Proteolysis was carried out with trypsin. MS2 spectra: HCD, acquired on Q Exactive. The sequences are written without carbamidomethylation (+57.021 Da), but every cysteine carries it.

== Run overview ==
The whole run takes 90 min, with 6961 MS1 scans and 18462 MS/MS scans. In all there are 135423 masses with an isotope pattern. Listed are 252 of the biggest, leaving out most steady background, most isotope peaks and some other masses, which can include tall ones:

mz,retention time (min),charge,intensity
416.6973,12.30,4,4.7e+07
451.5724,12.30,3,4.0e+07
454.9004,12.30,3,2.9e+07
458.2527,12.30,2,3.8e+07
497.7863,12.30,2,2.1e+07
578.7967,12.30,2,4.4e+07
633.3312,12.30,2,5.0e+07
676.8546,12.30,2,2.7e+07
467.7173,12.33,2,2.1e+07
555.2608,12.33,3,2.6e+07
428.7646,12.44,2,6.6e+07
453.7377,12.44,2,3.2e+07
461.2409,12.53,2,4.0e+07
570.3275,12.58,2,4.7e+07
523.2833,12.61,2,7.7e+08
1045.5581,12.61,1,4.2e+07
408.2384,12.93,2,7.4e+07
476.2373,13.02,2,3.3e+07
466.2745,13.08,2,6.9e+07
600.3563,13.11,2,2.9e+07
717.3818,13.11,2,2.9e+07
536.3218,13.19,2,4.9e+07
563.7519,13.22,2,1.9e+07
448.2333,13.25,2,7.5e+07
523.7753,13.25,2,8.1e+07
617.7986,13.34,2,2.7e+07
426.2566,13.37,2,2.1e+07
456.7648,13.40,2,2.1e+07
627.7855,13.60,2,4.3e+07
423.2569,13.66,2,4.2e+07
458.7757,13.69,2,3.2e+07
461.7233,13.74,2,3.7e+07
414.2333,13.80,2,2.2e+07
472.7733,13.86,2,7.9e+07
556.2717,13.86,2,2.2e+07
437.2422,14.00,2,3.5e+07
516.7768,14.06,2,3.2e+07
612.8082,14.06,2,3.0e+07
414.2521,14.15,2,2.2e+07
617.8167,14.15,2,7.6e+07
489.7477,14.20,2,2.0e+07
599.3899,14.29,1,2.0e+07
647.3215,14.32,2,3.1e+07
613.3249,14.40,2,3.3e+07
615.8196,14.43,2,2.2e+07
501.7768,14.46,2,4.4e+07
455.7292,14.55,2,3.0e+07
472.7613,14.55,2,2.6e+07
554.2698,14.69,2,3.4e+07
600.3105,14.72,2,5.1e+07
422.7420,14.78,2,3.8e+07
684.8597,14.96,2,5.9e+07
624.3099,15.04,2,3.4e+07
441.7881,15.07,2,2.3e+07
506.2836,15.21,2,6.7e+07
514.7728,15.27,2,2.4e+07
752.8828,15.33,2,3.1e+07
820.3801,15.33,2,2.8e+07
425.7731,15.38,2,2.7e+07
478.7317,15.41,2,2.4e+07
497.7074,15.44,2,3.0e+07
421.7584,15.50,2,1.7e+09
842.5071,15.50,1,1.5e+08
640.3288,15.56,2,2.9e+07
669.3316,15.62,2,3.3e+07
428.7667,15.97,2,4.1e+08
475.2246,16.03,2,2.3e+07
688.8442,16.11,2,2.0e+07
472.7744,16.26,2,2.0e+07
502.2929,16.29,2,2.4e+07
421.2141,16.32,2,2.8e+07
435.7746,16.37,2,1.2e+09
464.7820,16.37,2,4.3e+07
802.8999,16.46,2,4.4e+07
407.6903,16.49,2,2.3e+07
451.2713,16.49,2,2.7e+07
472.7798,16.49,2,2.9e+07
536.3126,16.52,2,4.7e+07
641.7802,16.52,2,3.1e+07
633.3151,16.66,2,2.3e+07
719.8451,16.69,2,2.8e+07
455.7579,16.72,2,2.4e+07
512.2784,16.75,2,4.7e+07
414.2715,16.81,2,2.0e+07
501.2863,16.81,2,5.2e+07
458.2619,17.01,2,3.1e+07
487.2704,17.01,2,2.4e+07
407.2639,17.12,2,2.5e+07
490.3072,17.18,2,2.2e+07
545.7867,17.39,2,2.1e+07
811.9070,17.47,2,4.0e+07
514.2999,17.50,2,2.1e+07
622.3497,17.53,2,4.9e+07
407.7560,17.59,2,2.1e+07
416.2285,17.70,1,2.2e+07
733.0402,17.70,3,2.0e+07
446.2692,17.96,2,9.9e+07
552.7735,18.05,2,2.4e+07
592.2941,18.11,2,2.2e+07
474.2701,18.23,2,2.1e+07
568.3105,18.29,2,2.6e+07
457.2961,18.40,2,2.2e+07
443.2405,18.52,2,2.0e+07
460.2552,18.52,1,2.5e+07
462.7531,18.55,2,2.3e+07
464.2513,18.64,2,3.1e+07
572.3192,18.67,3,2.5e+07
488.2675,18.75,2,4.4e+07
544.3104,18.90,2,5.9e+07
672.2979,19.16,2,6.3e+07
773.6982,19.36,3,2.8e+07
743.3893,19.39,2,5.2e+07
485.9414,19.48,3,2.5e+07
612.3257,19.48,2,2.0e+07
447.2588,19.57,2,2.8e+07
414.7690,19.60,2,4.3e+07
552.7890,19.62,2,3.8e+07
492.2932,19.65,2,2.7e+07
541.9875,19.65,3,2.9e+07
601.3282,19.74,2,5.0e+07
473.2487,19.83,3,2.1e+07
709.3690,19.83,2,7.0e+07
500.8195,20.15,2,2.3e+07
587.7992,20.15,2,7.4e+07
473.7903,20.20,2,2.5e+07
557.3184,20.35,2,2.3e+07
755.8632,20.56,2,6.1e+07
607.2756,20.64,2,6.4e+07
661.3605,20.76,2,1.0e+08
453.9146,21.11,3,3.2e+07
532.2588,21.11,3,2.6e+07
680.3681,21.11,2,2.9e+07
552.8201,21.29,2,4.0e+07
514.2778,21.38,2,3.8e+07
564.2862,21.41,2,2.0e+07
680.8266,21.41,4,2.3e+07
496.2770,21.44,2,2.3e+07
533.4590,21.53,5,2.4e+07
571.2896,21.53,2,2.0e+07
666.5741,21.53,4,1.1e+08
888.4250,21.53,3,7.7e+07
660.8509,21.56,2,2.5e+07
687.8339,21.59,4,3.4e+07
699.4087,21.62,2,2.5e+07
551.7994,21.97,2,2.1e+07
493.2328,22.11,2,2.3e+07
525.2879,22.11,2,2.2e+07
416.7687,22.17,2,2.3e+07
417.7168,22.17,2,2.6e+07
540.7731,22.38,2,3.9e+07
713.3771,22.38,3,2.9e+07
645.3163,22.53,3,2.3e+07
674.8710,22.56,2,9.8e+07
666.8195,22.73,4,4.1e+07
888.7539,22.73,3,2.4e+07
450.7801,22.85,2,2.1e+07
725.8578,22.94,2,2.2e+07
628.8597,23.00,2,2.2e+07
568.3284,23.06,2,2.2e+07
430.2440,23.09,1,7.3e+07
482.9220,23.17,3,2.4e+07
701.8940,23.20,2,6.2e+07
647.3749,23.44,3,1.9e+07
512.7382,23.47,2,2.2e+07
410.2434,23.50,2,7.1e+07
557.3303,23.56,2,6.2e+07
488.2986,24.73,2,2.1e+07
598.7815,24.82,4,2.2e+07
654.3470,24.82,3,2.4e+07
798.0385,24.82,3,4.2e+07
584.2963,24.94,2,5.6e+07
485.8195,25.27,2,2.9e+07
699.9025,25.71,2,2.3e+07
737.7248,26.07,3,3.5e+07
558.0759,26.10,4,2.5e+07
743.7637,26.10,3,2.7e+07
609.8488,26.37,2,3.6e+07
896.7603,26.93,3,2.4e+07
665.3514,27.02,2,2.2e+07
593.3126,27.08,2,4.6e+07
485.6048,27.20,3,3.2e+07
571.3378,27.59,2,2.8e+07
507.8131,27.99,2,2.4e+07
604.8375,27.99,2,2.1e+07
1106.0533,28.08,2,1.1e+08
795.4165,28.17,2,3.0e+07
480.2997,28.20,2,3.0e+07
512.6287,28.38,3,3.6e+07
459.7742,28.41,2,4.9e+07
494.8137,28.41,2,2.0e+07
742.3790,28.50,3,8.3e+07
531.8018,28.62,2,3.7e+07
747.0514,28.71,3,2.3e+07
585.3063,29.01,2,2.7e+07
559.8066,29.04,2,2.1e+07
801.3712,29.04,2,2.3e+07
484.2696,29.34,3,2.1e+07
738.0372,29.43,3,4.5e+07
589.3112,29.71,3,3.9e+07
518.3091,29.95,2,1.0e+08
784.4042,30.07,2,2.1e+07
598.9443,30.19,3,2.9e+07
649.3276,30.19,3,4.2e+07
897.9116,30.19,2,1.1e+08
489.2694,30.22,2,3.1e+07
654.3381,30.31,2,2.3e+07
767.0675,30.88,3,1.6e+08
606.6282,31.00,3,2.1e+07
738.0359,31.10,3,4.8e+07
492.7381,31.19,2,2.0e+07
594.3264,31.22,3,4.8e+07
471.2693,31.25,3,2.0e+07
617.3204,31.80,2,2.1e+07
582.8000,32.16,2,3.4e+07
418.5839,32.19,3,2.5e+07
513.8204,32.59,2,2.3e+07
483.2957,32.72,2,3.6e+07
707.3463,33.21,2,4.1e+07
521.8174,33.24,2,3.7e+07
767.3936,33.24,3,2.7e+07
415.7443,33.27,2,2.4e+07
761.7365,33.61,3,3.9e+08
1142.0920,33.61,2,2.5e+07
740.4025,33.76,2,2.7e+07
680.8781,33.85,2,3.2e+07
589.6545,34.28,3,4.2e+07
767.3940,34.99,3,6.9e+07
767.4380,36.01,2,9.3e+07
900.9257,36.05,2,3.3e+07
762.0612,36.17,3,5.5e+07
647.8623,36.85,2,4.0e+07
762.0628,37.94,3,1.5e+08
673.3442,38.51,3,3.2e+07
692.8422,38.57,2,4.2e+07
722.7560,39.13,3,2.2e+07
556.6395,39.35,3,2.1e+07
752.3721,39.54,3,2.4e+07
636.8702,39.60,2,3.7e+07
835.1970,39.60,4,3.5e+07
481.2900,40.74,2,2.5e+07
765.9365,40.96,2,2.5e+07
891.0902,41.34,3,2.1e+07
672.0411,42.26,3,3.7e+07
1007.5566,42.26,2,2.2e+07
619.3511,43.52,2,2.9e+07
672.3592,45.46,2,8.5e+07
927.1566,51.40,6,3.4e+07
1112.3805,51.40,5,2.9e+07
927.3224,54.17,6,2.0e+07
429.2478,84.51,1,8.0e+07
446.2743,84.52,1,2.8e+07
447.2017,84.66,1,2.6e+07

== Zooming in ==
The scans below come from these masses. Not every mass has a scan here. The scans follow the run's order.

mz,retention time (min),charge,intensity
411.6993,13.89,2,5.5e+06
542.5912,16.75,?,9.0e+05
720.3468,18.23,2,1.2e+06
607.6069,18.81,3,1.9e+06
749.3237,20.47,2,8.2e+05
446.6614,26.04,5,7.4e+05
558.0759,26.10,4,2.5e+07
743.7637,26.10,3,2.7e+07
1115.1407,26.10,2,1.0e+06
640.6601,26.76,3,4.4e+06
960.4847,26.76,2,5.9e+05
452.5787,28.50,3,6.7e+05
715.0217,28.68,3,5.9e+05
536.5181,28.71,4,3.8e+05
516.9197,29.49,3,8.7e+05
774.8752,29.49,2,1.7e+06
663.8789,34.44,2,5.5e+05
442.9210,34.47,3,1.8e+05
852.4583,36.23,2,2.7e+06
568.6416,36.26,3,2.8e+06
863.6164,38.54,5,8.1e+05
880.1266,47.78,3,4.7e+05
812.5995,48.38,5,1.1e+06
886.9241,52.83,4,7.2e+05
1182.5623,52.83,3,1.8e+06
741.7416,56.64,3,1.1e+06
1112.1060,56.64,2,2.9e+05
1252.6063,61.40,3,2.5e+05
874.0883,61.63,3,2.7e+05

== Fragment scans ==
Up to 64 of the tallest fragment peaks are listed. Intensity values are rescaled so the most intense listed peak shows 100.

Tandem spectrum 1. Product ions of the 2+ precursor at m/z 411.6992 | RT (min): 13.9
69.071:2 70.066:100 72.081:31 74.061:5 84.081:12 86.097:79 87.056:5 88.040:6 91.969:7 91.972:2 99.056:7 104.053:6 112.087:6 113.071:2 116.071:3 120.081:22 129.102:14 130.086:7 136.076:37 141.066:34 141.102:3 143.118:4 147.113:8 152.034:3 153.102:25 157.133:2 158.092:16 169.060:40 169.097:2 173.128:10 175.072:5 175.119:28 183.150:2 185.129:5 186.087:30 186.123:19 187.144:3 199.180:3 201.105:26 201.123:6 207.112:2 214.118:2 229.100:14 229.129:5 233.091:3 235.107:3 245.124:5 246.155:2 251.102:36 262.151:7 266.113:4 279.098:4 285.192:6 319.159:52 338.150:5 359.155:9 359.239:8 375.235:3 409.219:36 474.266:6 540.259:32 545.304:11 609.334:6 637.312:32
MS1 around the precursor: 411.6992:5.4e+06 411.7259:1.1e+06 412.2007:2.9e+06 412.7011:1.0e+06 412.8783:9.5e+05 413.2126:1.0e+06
Fragment assignments: 70.07 -> Imm-P; 87.06 -> Imm-N; 104.05 -> Imm-M; 112.09 -> Imm-R-NH3; 120.08 -> Imm-F; 158.09 -> a2; 169.06 -> b2-NH3; 175.12 -> y1; 186.09 -> b2; 201.11 -> PM-CO internal; 207.11 -> FS-CO internal; 229.10 -> PM internal; 235.11 -> FS internal; 245.12 -> y2-NH3; 262.15 -> y2; 266.11 -> b3-NH3; 319.16 -> y5++; 409.22 -> y3; 540.26 -> y4; 637.31 -> y5
Rank 1: ANPMFSR 90%

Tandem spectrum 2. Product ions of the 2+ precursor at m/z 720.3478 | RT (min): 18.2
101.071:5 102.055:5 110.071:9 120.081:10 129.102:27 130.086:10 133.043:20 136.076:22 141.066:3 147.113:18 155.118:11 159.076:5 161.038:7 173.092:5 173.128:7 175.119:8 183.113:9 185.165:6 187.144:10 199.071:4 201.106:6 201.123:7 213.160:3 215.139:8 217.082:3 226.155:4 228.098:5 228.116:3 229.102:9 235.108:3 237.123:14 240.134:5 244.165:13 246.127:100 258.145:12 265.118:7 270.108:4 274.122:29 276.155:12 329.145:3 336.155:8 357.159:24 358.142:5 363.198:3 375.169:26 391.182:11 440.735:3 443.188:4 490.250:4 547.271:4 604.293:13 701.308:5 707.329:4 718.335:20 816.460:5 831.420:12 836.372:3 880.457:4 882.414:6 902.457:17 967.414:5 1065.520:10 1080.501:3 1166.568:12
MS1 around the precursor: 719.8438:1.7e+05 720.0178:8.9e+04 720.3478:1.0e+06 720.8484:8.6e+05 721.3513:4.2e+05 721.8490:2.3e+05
Fragment assignments: 102.06 -> Imm-E; 129.10 -> y1-H2O; 130.09 -> y1-NH3; 133.04 -> a1; 136.08 -> Imm-Y; 147.11 -> y1; 187.14 -> LT-CO internal; 215.14 -> LT internal; 235.11 -> YA internal; 237.12 -> TY-CO internal; 246.13 -> a2; 258.15 -> y2-H2O; 265.12 -> TY internal; 274.12 -> b2; 276.16 -> y2; 329.15 -> GGVD internal; 336.16 -> TYA internal; 357.16 -> b3-H2O; 375.17 -> b3; 391.18 -> y3; 490.25 -> y4; 547.27 -> y5; 604.29 -> y6; 701.31 -> y7-NH3; 718.34 -> y7; 831.42 -> y8; 902.46 -> y9; 1065.52 -> y10; 1166.57 -> y11
Rank 1: CLTYAINGGVDEK 99%

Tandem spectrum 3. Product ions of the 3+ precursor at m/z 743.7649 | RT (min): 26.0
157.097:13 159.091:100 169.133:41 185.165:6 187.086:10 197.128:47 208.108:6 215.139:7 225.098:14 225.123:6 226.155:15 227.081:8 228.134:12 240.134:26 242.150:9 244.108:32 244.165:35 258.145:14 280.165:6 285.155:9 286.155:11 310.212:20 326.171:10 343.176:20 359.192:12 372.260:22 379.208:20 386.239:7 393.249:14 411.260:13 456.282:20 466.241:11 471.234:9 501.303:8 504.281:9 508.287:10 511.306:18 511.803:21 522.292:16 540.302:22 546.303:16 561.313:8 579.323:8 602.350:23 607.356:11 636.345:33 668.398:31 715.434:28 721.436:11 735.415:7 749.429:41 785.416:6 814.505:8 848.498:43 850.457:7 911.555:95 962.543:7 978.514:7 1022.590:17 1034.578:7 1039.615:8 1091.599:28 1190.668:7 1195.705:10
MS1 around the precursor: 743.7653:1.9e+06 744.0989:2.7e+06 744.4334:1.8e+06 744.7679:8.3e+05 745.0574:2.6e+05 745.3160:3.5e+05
Fragment assignments: none
Rank 1: unidentified

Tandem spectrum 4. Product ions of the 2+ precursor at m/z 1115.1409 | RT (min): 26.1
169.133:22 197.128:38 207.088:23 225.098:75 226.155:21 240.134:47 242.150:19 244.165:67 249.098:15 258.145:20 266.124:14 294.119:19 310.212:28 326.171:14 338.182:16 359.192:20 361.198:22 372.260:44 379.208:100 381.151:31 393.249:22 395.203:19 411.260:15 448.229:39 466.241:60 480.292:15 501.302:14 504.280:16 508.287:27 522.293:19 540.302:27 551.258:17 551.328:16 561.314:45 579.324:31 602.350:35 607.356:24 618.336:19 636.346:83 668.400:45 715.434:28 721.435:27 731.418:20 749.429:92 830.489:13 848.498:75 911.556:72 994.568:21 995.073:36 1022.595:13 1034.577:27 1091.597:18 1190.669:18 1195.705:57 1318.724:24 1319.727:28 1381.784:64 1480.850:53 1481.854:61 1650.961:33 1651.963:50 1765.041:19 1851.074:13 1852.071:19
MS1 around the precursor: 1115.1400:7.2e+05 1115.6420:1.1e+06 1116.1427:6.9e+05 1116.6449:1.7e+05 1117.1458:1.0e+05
Fragment assignments: none
Rank 1: no confident match

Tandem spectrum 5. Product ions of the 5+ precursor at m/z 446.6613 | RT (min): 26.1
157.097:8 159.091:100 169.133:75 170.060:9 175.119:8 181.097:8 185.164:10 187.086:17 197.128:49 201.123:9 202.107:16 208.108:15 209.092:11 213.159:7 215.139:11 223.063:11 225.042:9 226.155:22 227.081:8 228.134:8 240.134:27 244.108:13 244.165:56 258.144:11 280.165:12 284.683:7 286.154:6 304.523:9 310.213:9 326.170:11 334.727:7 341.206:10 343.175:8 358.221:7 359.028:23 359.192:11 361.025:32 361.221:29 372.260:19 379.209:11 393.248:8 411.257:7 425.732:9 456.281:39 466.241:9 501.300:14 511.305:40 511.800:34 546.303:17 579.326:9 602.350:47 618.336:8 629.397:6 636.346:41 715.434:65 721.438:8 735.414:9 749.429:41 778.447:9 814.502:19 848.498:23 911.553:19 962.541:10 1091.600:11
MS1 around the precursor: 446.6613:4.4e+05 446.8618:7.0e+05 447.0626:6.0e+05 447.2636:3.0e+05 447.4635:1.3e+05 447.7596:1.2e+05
Fragment assignments: none
Rank 1: no confident match

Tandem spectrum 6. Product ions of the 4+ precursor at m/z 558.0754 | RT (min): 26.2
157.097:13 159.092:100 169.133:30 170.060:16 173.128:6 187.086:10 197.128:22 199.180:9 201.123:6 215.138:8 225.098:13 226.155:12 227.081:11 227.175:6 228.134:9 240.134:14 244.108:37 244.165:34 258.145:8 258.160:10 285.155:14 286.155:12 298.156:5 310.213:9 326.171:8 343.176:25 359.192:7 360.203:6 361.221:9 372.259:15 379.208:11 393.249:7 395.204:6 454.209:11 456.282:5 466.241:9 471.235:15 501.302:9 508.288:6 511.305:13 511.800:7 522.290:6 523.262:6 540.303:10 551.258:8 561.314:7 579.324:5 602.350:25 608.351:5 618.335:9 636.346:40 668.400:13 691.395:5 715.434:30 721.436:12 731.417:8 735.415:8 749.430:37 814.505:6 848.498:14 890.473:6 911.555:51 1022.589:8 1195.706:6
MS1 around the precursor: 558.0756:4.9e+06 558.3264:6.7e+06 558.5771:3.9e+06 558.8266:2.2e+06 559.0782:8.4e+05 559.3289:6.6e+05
Fragment assignments: none
Rank 1: none found

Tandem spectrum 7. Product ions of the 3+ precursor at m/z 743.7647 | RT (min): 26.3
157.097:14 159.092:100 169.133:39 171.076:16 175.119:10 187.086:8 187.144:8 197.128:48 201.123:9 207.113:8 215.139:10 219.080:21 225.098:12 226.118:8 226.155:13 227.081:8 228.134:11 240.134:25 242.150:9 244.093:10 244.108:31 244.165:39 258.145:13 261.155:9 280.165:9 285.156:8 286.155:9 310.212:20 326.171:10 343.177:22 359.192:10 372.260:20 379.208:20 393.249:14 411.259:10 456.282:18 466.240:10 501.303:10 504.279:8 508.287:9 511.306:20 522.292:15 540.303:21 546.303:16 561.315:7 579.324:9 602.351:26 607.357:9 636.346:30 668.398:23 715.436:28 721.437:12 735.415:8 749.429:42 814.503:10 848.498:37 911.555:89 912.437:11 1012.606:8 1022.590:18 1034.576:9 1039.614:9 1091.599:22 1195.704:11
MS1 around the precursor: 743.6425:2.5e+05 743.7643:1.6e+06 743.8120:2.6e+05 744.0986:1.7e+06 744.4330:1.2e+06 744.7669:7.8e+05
Fragment assignments: none
Rank 1: unknown

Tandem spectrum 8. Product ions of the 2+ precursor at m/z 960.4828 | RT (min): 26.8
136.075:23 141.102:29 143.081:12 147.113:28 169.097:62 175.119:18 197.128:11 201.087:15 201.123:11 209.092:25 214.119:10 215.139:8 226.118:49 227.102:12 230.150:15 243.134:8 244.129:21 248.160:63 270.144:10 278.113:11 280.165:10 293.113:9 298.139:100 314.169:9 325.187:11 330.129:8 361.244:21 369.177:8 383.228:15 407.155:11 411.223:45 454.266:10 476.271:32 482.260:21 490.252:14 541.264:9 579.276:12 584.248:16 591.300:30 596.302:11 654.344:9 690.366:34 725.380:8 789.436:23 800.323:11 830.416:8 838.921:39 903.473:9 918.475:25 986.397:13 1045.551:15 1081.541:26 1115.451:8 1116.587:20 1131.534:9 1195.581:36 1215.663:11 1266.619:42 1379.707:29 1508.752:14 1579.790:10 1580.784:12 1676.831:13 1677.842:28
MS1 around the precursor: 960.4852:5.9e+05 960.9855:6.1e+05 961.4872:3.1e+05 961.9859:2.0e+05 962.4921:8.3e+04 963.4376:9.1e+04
Fragment assignments: 136.08 -> Imm-Y; 141.10 -> PA-CO internal; 147.11 -> y1; 169.10 -> PA internal; 197.13 -> IT-H2O internal; 201.09 -> AE internal; 215.14 -> IT internal; 226.12 -> b2-H2O; 227.10 -> b2-NH3; 230.15 -> y2-H2O; 243.13 -> EL internal; 244.13 -> b2; 248.16 -> y2; 278.11 -> NY internal; 293.11 -> YE internal; 298.14 -> PAE internal; 314.17 -> AEL internal; 330.13 -> VDD internal; 361.24 -> y3; 407.16 -> NYE internal; 411.22 -> PAEL internal; 476.27 -> y4; 482.26 -> PAELA internal; 541.26 -> b5; 591.30 -> y5; 596.30 -> PAELAN internal; 654.34 -> b6; 690.37 -> y6; 725.38 -> b7; 789.44 -> y7; 830.42 -> y15-NH3++; 838.92 -> y15++; 918.48 -> y8; 1081.54 -> y9; 1131.53 -> b10; 1195.58 -> y10; 1266.62 -> y11; 1379.71 -> y12; 1508.75 -> y13; 1579.79 -> y14; 1580.78 -> y14 iso1; 1676.83 -> y15
Rank 1: DKPAELANYEVVDDITK 99%
Another precursor seems to contribute: AAVDEGYVAGGGTALVDVEK (2+), giving 143.08 -> b2; 490.25 -> y4; 1045.55 -> y11; 1116.59 -> y12; 1215.66 -> y13

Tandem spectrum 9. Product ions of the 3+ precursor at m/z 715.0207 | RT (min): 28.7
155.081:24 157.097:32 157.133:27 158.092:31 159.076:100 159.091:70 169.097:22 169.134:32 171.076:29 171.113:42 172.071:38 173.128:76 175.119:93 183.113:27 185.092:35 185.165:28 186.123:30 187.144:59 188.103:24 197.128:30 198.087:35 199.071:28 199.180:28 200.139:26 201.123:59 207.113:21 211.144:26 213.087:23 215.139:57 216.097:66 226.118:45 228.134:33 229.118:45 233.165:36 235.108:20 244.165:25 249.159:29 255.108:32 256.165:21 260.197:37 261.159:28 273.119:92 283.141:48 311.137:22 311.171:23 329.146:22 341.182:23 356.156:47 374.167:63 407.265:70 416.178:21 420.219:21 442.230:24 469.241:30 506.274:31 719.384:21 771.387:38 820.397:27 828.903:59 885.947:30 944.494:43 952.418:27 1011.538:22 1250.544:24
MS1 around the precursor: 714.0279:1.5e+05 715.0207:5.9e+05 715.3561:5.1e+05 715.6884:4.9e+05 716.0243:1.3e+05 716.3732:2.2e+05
Fragment assignments: 159.08 -> b2; 159.09 -> Imm-W; 255.11 -> b3-H2O; 260.20 -> y2; 273.12 -> b3; 356.16 -> b4-H2O; 374.17 -> b4; 407.27 -> y3; 416.18 -> N[Deamidated]GKD internal; 469.24 -> b5-H2O; 506.27 -> y7++; 771.39 -> y12++; 820.40 -> y13-NH3++; 828.90 -> y13++; 1011.54 -> y7
Rank 1: TGNTLN[Deamidated]GKDTEWRFDFIK 85%

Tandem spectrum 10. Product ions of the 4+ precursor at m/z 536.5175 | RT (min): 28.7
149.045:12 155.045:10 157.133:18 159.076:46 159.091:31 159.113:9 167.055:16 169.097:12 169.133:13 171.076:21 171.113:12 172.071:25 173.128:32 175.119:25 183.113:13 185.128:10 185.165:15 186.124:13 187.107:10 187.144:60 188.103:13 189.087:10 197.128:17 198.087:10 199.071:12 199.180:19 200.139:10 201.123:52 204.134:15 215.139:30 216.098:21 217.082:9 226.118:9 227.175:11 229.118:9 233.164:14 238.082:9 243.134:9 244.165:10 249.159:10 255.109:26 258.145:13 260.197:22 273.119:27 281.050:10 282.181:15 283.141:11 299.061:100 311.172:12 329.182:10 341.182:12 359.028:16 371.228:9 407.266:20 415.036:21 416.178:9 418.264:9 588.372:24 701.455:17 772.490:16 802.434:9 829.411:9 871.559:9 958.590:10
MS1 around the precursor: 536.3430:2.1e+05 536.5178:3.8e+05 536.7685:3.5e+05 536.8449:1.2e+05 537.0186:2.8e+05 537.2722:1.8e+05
Fragment assignments: none
Rank 1: no peptide assigned

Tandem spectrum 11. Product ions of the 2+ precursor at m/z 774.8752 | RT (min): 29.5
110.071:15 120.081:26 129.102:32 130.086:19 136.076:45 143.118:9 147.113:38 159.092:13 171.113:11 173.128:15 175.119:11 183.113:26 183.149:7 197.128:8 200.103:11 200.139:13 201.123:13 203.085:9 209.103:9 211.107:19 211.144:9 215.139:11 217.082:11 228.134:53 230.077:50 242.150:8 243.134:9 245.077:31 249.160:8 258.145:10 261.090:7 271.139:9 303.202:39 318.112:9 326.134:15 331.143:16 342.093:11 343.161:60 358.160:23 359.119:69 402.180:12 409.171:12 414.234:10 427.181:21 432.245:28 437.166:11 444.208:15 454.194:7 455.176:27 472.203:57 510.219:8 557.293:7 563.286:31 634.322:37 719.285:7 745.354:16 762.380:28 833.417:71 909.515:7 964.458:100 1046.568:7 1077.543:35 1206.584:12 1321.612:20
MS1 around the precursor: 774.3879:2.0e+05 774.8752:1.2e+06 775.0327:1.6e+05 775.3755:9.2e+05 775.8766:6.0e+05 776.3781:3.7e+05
Fragment assignments: 129.10 -> y1-H2O; 130.09 -> y1-NH3; 147.11 -> y1; 200.10 -> AQ internal; 200.14 -> a2; 203.09 -> MA internal; 211.11 -> b2-NH3; 215.14 -> EI-CO internal; 217.08 -> DE-CO internal; 228.13 -> b2; 230.08 -> ND internal; 243.13 -> EI internal; 245.08 -> DE internal; 261.09 -> ME internal; 271.14 -> AQA internal; 303.20 -> y3; 318.11 -> MEG internal; 326.13 -> b3-NH3; 331.14 -> MAQ internal; 343.16 -> b3; 358.16 -> DEI internal; 359.12 -> NDE internal; 402.18 -> MAQA internal; 414.23 -> y4-H2O; 432.25 -> y4; 444.21 -> a4; 454.19 -> b4-H2O; 455.18 -> b4-NH3; 472.20 -> b4; 563.29 -> y5; 634.32 -> y6; 745.35 -> y7-NH3; 762.38 -> y7; 833.42 -> y8; 964.46 -> y9; 1077.54 -> y10; 1206.58 -> y11; 1321.61 -> y12
Rank 1: INDEIMAQAMEGVK 99%

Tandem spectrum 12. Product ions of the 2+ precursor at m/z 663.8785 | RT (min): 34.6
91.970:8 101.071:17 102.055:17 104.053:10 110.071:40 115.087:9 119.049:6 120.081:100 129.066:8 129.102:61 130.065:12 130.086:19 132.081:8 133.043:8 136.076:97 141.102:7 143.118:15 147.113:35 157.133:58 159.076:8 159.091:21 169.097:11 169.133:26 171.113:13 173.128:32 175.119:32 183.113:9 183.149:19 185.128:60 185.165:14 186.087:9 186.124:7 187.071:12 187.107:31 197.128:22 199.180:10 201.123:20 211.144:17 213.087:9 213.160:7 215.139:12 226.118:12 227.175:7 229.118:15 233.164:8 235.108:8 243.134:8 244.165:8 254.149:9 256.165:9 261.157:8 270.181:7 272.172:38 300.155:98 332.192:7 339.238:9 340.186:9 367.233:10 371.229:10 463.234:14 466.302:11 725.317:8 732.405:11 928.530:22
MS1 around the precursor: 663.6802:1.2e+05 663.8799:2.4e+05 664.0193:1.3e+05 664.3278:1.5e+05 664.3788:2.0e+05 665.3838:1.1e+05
Fragment assignments: 104.05 -> Imm-M; 129.10 -> y1-H2O; 130.09 -> y1-NH3; 147.11 -> y1; 157.13 -> a2; 185.13 -> b2; 254.15 -> PVG internal; 261.16 -> y2; 270.18 -> VGL internal; 300.16 -> b3; 332.19 -> y3; 367.23 -> PVGL internal; 463.23 -> y4; 466.30 -> PVGLV internal; 732.41 -> y7; 928.53 -> y9
Rank 1: ALDVPVGLVMANK 99%

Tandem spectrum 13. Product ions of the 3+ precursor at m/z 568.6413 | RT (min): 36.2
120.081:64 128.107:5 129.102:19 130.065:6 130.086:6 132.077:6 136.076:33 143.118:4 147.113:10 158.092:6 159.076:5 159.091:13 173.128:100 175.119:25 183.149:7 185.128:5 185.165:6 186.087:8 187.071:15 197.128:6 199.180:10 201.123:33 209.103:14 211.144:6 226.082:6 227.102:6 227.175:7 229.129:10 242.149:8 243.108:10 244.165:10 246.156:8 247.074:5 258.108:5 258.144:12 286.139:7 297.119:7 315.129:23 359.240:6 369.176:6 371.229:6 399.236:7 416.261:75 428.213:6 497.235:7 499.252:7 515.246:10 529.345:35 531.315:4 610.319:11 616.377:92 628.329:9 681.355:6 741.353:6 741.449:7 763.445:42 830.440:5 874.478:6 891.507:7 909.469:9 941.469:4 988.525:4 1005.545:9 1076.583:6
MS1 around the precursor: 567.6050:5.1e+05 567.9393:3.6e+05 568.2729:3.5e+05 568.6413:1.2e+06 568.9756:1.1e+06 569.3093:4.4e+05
Fragment assignments: 120.08 -> Imm-F; 158.09 -> y1-NH3; 159.08 -> GE-CO internal; 173.13 -> a2; 175.12 -> y1; 185.13 -> LA internal; 186.09 -> AN internal; 187.07 -> GE internal; 201.12 -> b2; 229.13 -> y2-NH3; 242.15 -> QL internal; 243.11 -> NQ internal; 246.16 -> y2; 258.11 -> EQ internal; 258.14 -> b3; 286.14 -> VGE internal; 297.12 -> GEQ-H2O internal; 315.13 -> GEQ internal; 359.24 -> y3; 369.18 -> b4-H2O; 371.23 -> SIGL internal; 399.24 -> y4-NH3; 416.26 -> y4; 428.21 -> GEQL internal; 497.24 -> b5-H2O; 515.25 -> b5; 529.35 -> y5; 610.32 -> b6-H2O; 616.38 -> y6; 628.33 -> b6; 681.36 -> b7-H2O; 763.45 -> y7; 874.48 -> y8-NH3; 891.51 -> y8; 941.47 -> b9; 988.53 -> y9-NH3; 1005.55 -> y9; 1076.58 -> y10
Rank 1: TVGEQLANQFSIGLAR 99%

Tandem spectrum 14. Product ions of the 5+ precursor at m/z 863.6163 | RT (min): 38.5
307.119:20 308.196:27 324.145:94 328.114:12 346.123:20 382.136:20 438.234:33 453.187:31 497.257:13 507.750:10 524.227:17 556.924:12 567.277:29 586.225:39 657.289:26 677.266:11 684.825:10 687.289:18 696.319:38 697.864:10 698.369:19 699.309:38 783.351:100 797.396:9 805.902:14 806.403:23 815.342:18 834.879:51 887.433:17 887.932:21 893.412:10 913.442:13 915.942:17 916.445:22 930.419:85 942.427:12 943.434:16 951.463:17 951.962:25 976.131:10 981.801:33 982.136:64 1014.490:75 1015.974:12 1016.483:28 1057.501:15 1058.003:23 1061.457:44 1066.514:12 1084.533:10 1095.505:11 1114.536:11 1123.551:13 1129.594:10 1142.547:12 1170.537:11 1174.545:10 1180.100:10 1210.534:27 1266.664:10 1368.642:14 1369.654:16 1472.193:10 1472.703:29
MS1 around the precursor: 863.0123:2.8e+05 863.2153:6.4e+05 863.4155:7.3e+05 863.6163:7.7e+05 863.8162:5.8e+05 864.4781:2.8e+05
Fragment assignments: 308.20 -> PPL internal; 324.15 -> b2; 328.11 -> SEE-H2O internal; 346.12 -> SEE internal; 382.14 -> HED internal; 438.23 -> y3; 453.19 -> b3; 524.23 -> b4; 567.28 -> y4; 684.83 -> y11++; 687.29 -> b5; 696.32 -> y5; 697.86 -> b11++; 698.37 -> b11++ iso1; 783.35 -> y6; 797.40 -> b13-NH3++; 805.90 -> b13++; 806.40 -> b13++ iso1; 815.34 -> b6; 887.43 -> b14++; 887.93 -> b14++ iso1; 915.94 -> b15++; 916.45 -> b15++ iso1; 930.42 -> y7; 943.43 -> b7; 951.46 -> b16++; 951.96 -> b16++ iso1; 981.80 -> b25+++; 982.14 -> b25+++ iso1; 1015.97 -> b17++; 1016.48 -> b17++ iso1; 1057.50 -> b18-H2O++; 1058.00 -> b18-NH3++; 1061.46 -> y8; 1066.51 -> b18++; 1114.54 -> b19-NH3++; 1174.55 -> y9; 1266.66 -> b10; 1368.64 -> y11; 1369.65 -> y11 iso1; 1472.19 -> b25++; 1472.70 -> b25++ iso1
Rank 1: WHEAYQKPIIQSEYGAETIIGFHEDPPLMFSEEYQK selected as M+3 99%

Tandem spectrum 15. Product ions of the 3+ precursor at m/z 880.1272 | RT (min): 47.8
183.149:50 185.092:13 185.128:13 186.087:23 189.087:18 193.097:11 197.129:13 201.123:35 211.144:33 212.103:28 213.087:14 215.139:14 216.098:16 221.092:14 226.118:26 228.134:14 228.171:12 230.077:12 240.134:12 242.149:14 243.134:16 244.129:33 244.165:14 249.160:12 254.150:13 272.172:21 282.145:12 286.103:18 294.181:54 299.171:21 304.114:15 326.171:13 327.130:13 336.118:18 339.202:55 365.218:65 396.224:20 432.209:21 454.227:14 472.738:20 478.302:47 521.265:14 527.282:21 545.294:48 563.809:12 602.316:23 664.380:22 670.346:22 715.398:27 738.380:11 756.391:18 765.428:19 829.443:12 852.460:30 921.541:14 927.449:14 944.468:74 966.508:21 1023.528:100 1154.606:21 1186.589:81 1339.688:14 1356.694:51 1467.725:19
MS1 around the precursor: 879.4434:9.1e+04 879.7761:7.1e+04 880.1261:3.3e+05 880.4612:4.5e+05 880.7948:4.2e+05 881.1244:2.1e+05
Fragment assignments: none
Rank 1: not identified

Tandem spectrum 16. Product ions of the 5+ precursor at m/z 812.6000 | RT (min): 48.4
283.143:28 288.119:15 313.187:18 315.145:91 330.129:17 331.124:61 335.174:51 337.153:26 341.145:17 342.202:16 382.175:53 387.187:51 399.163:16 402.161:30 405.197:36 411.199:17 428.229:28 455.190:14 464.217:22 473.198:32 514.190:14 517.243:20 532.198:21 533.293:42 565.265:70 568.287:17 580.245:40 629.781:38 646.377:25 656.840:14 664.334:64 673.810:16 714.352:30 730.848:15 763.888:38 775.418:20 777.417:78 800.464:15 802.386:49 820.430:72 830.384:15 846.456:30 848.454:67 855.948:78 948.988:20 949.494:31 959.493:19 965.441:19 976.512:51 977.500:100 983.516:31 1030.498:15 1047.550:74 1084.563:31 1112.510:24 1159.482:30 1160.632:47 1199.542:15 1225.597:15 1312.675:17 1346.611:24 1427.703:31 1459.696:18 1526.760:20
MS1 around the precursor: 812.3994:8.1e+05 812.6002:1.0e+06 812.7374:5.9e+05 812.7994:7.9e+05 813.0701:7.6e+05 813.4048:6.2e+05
Fragment assignments: 315.15 -> GWA internal; 330.13 -> VDD internal; 341.15 -> PQD internal; 382.18 -> b3; 387.19 -> y3-H2O; 405.20 -> y3; 428.23 -> IGWA internal; 533.29 -> y4; 568.29 -> FYTR internal; 646.38 -> y5; 656.84 -> y11++; 673.81 -> b11++; 714.35 -> y12++; 763.89 -> y13++; 775.42 -> y6; 802.39 -> b6; 820.43 -> y14++; 846.46 -> y7; 855.95 -> y15++; 948.99 -> y16++; 949.49 -> y16++ iso1; 977.50 -> y17++; 983.52 -> y8; 1084.56 -> y9; 1199.54 -> b10; 1312.68 -> y11; 1346.61 -> b11; 1427.70 -> y12; 1459.70 -> b12; 1526.76 -> y13
Rank 1: YAFYTRPQDGFIDTGSGGGIGWALVDDITHAEIKEEK selected as M+2 99%

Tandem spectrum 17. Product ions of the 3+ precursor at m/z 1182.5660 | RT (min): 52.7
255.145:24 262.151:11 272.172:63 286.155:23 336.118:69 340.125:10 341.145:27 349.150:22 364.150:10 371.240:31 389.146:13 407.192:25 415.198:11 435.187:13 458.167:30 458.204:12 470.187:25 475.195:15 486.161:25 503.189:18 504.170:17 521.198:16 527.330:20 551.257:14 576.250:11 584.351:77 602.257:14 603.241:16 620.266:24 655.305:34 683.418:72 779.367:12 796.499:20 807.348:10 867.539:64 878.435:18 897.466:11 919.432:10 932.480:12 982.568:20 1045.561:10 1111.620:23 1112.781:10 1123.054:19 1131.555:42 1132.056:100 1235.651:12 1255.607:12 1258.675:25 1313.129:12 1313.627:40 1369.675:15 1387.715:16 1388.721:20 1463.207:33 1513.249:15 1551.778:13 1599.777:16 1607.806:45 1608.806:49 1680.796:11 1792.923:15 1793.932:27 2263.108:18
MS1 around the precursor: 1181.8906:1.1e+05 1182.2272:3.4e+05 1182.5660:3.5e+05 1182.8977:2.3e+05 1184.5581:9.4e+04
Fragment assignments: 255.15 -> y2-NH3; 272.17 -> y2; 286.16 -> VW internal; 336.12 -> YGD internal; 341.15 -> PNE internal; 349.15 -> b3; 364.15 -> DFT internal; 371.24 -> y3; 389.15 -> b4-NH3; 415.20 -> WID internal; 435.19 -> YGDV internal; 458.20 -> GDVW internal; 470.19 -> PNEE internal; 503.19 -> b5-H2O; 504.17 -> b5-NH3; 521.20 -> b5; 527.33 -> y5; 584.35 -> y6; 602.26 -> b6-H2O; 603.24 -> b6-NH3; 620.27 -> b6; 655.31 -> PNEEGK internal; 683.42 -> y7; 796.50 -> y8; 867.54 -> y9; 919.43 -> b8; 982.57 -> y10; 1111.62 -> y11; 1131.56 -> y21++; 1132.06 -> y21++ iso1; 1255.61 -> y23++; 1258.68 -> y12; 1313.13 -> y24++; 1313.63 -> y24++ iso1; 1369.68 -> y25++; 1387.72 -> y13; 1388.72 -> y13 iso1; 1607.81 -> y15; 1608.81 -> y15 iso1; 1792.92 -> y17; 1793.93 -> y17 iso1
Rank 1: GQYGDVWIDFTPNEEGKGYEFEDAIVGGVVPR selected as M+2 98%

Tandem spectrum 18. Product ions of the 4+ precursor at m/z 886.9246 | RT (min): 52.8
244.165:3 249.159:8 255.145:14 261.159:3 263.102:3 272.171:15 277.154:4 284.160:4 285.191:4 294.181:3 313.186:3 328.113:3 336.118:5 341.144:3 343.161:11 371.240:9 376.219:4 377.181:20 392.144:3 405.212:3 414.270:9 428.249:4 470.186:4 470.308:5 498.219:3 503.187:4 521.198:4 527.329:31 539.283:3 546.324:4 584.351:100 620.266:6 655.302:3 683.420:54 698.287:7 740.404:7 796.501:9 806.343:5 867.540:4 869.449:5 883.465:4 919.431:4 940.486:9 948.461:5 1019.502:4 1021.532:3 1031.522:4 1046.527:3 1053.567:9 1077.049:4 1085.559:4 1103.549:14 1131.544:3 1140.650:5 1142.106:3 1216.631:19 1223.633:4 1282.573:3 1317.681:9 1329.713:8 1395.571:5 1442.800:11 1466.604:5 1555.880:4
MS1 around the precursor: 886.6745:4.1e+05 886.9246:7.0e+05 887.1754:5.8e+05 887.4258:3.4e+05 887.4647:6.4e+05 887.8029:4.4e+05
Fragment assignments: 255.15 -> y2-NH3; 263.10 -> DF internal; 272.17 -> y2; 313.19 -> VGGV internal; 336.12 -> YGD internal; 341.14 -> PNE internal; 371.24 -> y3; 392.14 -> FED internal; 470.19 -> PNEE internal; 470.31 -> y4; 503.19 -> b5-H2O; 521.20 -> b5; 527.33 -> y5; 584.35 -> y6; 620.27 -> b6; 655.30 -> PNEEGK internal; 683.42 -> y7; 796.50 -> y8; 806.34 -> b7; 867.54 -> y9; 919.43 -> b8; 1131.54 -> y21++; 1282.57 -> b11
Rank 1: GQYGDVWIDFTPNEEGKGYEFEDAIVGGVVPR selected as M+1 85%

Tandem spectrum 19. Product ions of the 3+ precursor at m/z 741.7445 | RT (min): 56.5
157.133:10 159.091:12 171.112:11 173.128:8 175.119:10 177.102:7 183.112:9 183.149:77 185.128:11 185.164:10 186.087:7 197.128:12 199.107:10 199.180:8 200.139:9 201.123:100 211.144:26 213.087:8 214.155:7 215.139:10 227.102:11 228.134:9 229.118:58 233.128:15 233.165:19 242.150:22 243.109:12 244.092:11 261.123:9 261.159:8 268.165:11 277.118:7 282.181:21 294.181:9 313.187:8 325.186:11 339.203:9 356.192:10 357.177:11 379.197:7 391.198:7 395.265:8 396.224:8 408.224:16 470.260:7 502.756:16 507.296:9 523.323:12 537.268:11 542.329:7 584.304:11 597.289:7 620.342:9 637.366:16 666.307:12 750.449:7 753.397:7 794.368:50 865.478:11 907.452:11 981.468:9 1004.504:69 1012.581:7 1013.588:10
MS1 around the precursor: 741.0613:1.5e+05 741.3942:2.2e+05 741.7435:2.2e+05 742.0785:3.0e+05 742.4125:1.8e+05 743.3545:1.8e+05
Fragment assignments: 201.12 -> a2; 229.12 -> b2; 242.15 -> LGA internal; 243.11 -> GAN internal; 268.17 -> PIG internal; 282.18 -> PIA internal; 294.18 -> y2; 313.19 -> AIQ internal; 325.19 -> NPI internal; 339.20 -> QIP internal; 356.19 -> LGAN internal; 391.20 -> y3-NH3; 395.27 -> PIAI internal; 396.22 -> ANPI internal; 408.22 -> y3; 470.26 -> b5; 502.76 -> y9++; 523.32 -> PIAIQ internal; 537.27 -> y4; 584.30 -> b6; 597.29 -> PIGAEE internal; 666.31 -> y5; 794.37 -> y7; 865.48 -> b9; 907.45 -> y8; 1004.50 -> y9
Rank 1: DILGANPIAIQIPIGAEENFK 90%

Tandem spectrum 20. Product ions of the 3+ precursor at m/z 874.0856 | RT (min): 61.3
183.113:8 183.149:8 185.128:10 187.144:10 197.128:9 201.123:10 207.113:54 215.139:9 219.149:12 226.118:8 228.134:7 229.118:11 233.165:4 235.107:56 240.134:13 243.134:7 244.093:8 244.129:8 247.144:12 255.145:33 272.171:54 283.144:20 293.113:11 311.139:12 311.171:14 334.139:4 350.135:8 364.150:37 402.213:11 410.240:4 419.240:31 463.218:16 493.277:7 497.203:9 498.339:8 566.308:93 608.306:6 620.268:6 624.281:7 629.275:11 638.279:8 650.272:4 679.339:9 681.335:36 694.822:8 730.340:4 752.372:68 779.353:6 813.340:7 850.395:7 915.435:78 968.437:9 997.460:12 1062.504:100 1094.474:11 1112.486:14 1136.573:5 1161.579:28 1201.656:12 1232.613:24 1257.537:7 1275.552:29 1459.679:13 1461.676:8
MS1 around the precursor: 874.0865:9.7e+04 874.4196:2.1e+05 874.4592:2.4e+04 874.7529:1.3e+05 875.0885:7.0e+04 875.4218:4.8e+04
Fragment assignments: 185.13 -> LA internal; 201.12 -> EV-CO internal; 207.11 -> a2; 219.15 -> VF-CO internal; 229.12 -> EV internal; 235.11 -> b2; 244.13 -> DK internal; 247.14 -> VF internal; 255.15 -> y2-NH3; 272.17 -> y2; 283.14 -> FY-CO internal; 293.11 -> YE internal; 311.14 -> FY internal; 334.14 -> ADF internal; 350.14 -> YAD internal; 364.15 -> b3; 402.21 -> y3-NH3; 419.24 -> y3; 463.22 -> b4; 497.20 -> FYAD internal; 566.31 -> y4; 629.28 -> b11-H2O++; 638.28 -> b11++; 681.34 -> y5; 694.82 -> b12++; 730.34 -> b13++; 752.37 -> y6; 915.44 -> y7; 968.44 -> b8; 997.46 -> y17-NH3++; 1062.50 -> y8; 1094.47 -> b10-H2O; 1112.49 -> b10; 1161.58 -> y9; 1232.61 -> y10; 1257.54 -> b11-H2O; 1275.55 -> b11; 1459.68 -> b13
Rank 1: AYEVFDKDGSYLAVFYADFFPR 99%

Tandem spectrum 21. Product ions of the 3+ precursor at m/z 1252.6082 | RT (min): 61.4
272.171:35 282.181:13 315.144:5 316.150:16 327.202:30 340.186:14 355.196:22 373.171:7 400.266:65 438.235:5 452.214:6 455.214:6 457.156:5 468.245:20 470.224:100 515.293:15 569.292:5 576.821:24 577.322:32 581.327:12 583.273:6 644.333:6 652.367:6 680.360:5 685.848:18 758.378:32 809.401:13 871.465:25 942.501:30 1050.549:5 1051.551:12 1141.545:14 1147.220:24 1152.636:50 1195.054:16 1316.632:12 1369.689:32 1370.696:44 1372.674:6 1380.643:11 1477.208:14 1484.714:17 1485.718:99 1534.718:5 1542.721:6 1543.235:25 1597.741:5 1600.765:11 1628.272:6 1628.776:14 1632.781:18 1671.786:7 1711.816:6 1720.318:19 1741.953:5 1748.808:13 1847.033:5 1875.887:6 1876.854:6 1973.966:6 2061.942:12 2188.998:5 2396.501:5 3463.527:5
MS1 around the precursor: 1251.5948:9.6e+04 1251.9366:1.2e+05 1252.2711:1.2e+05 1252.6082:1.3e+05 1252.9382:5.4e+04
Fragment assignments: none
Rank 1: none found

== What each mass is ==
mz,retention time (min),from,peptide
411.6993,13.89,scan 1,ANPMFSR
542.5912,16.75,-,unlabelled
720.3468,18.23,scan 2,CLTYAINGGVDEK
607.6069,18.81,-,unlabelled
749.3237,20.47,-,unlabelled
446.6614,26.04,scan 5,unlabelled
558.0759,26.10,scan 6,unlabelled
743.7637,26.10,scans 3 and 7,unlabelled
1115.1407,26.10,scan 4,unlabelled
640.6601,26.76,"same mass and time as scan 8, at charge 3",DKPAELANYEVVDDITK
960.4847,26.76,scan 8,DKPAELANYEVVDDITK
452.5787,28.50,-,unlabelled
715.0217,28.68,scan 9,TGNTLN[Deamidated]GKDTEWRFDFIK
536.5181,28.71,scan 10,unlabelled
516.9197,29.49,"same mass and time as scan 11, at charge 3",INDEIMAQAMEGVK
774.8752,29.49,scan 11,INDEIMAQAMEGVK
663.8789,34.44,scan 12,ALDVPVGLVMANK
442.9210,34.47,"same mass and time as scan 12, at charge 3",ALDVPVGLVMANK
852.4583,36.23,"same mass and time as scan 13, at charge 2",TVGEQLANQFSIGLAR
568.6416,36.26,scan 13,TVGEQLANQFSIGLAR
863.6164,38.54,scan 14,WHEAYQKPIIQSEYGAETIIGFHEDPPLMFSEEYQK selected as M+3
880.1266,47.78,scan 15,unlabelled
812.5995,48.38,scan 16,YAFYTRPQDGFIDTGSGGGIGWALVDDITHAEIKEEK selected as M+2
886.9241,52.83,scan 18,GQYGDVWIDFTPNEEGKGYEFEDAIVGGVVPR selected as M+1
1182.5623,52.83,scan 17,GQYGDVWIDFTPNEEGKGYEFEDAIVGGVVPR selected as M+2
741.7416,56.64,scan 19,DILGANPIAIQIPIGAEENFK
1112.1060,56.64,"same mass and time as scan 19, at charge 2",DILGANPIAIQIPIGAEENFK
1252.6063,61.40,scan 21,unlabelled
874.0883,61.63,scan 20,AYEVFDKDGSYLAVFYADFFPR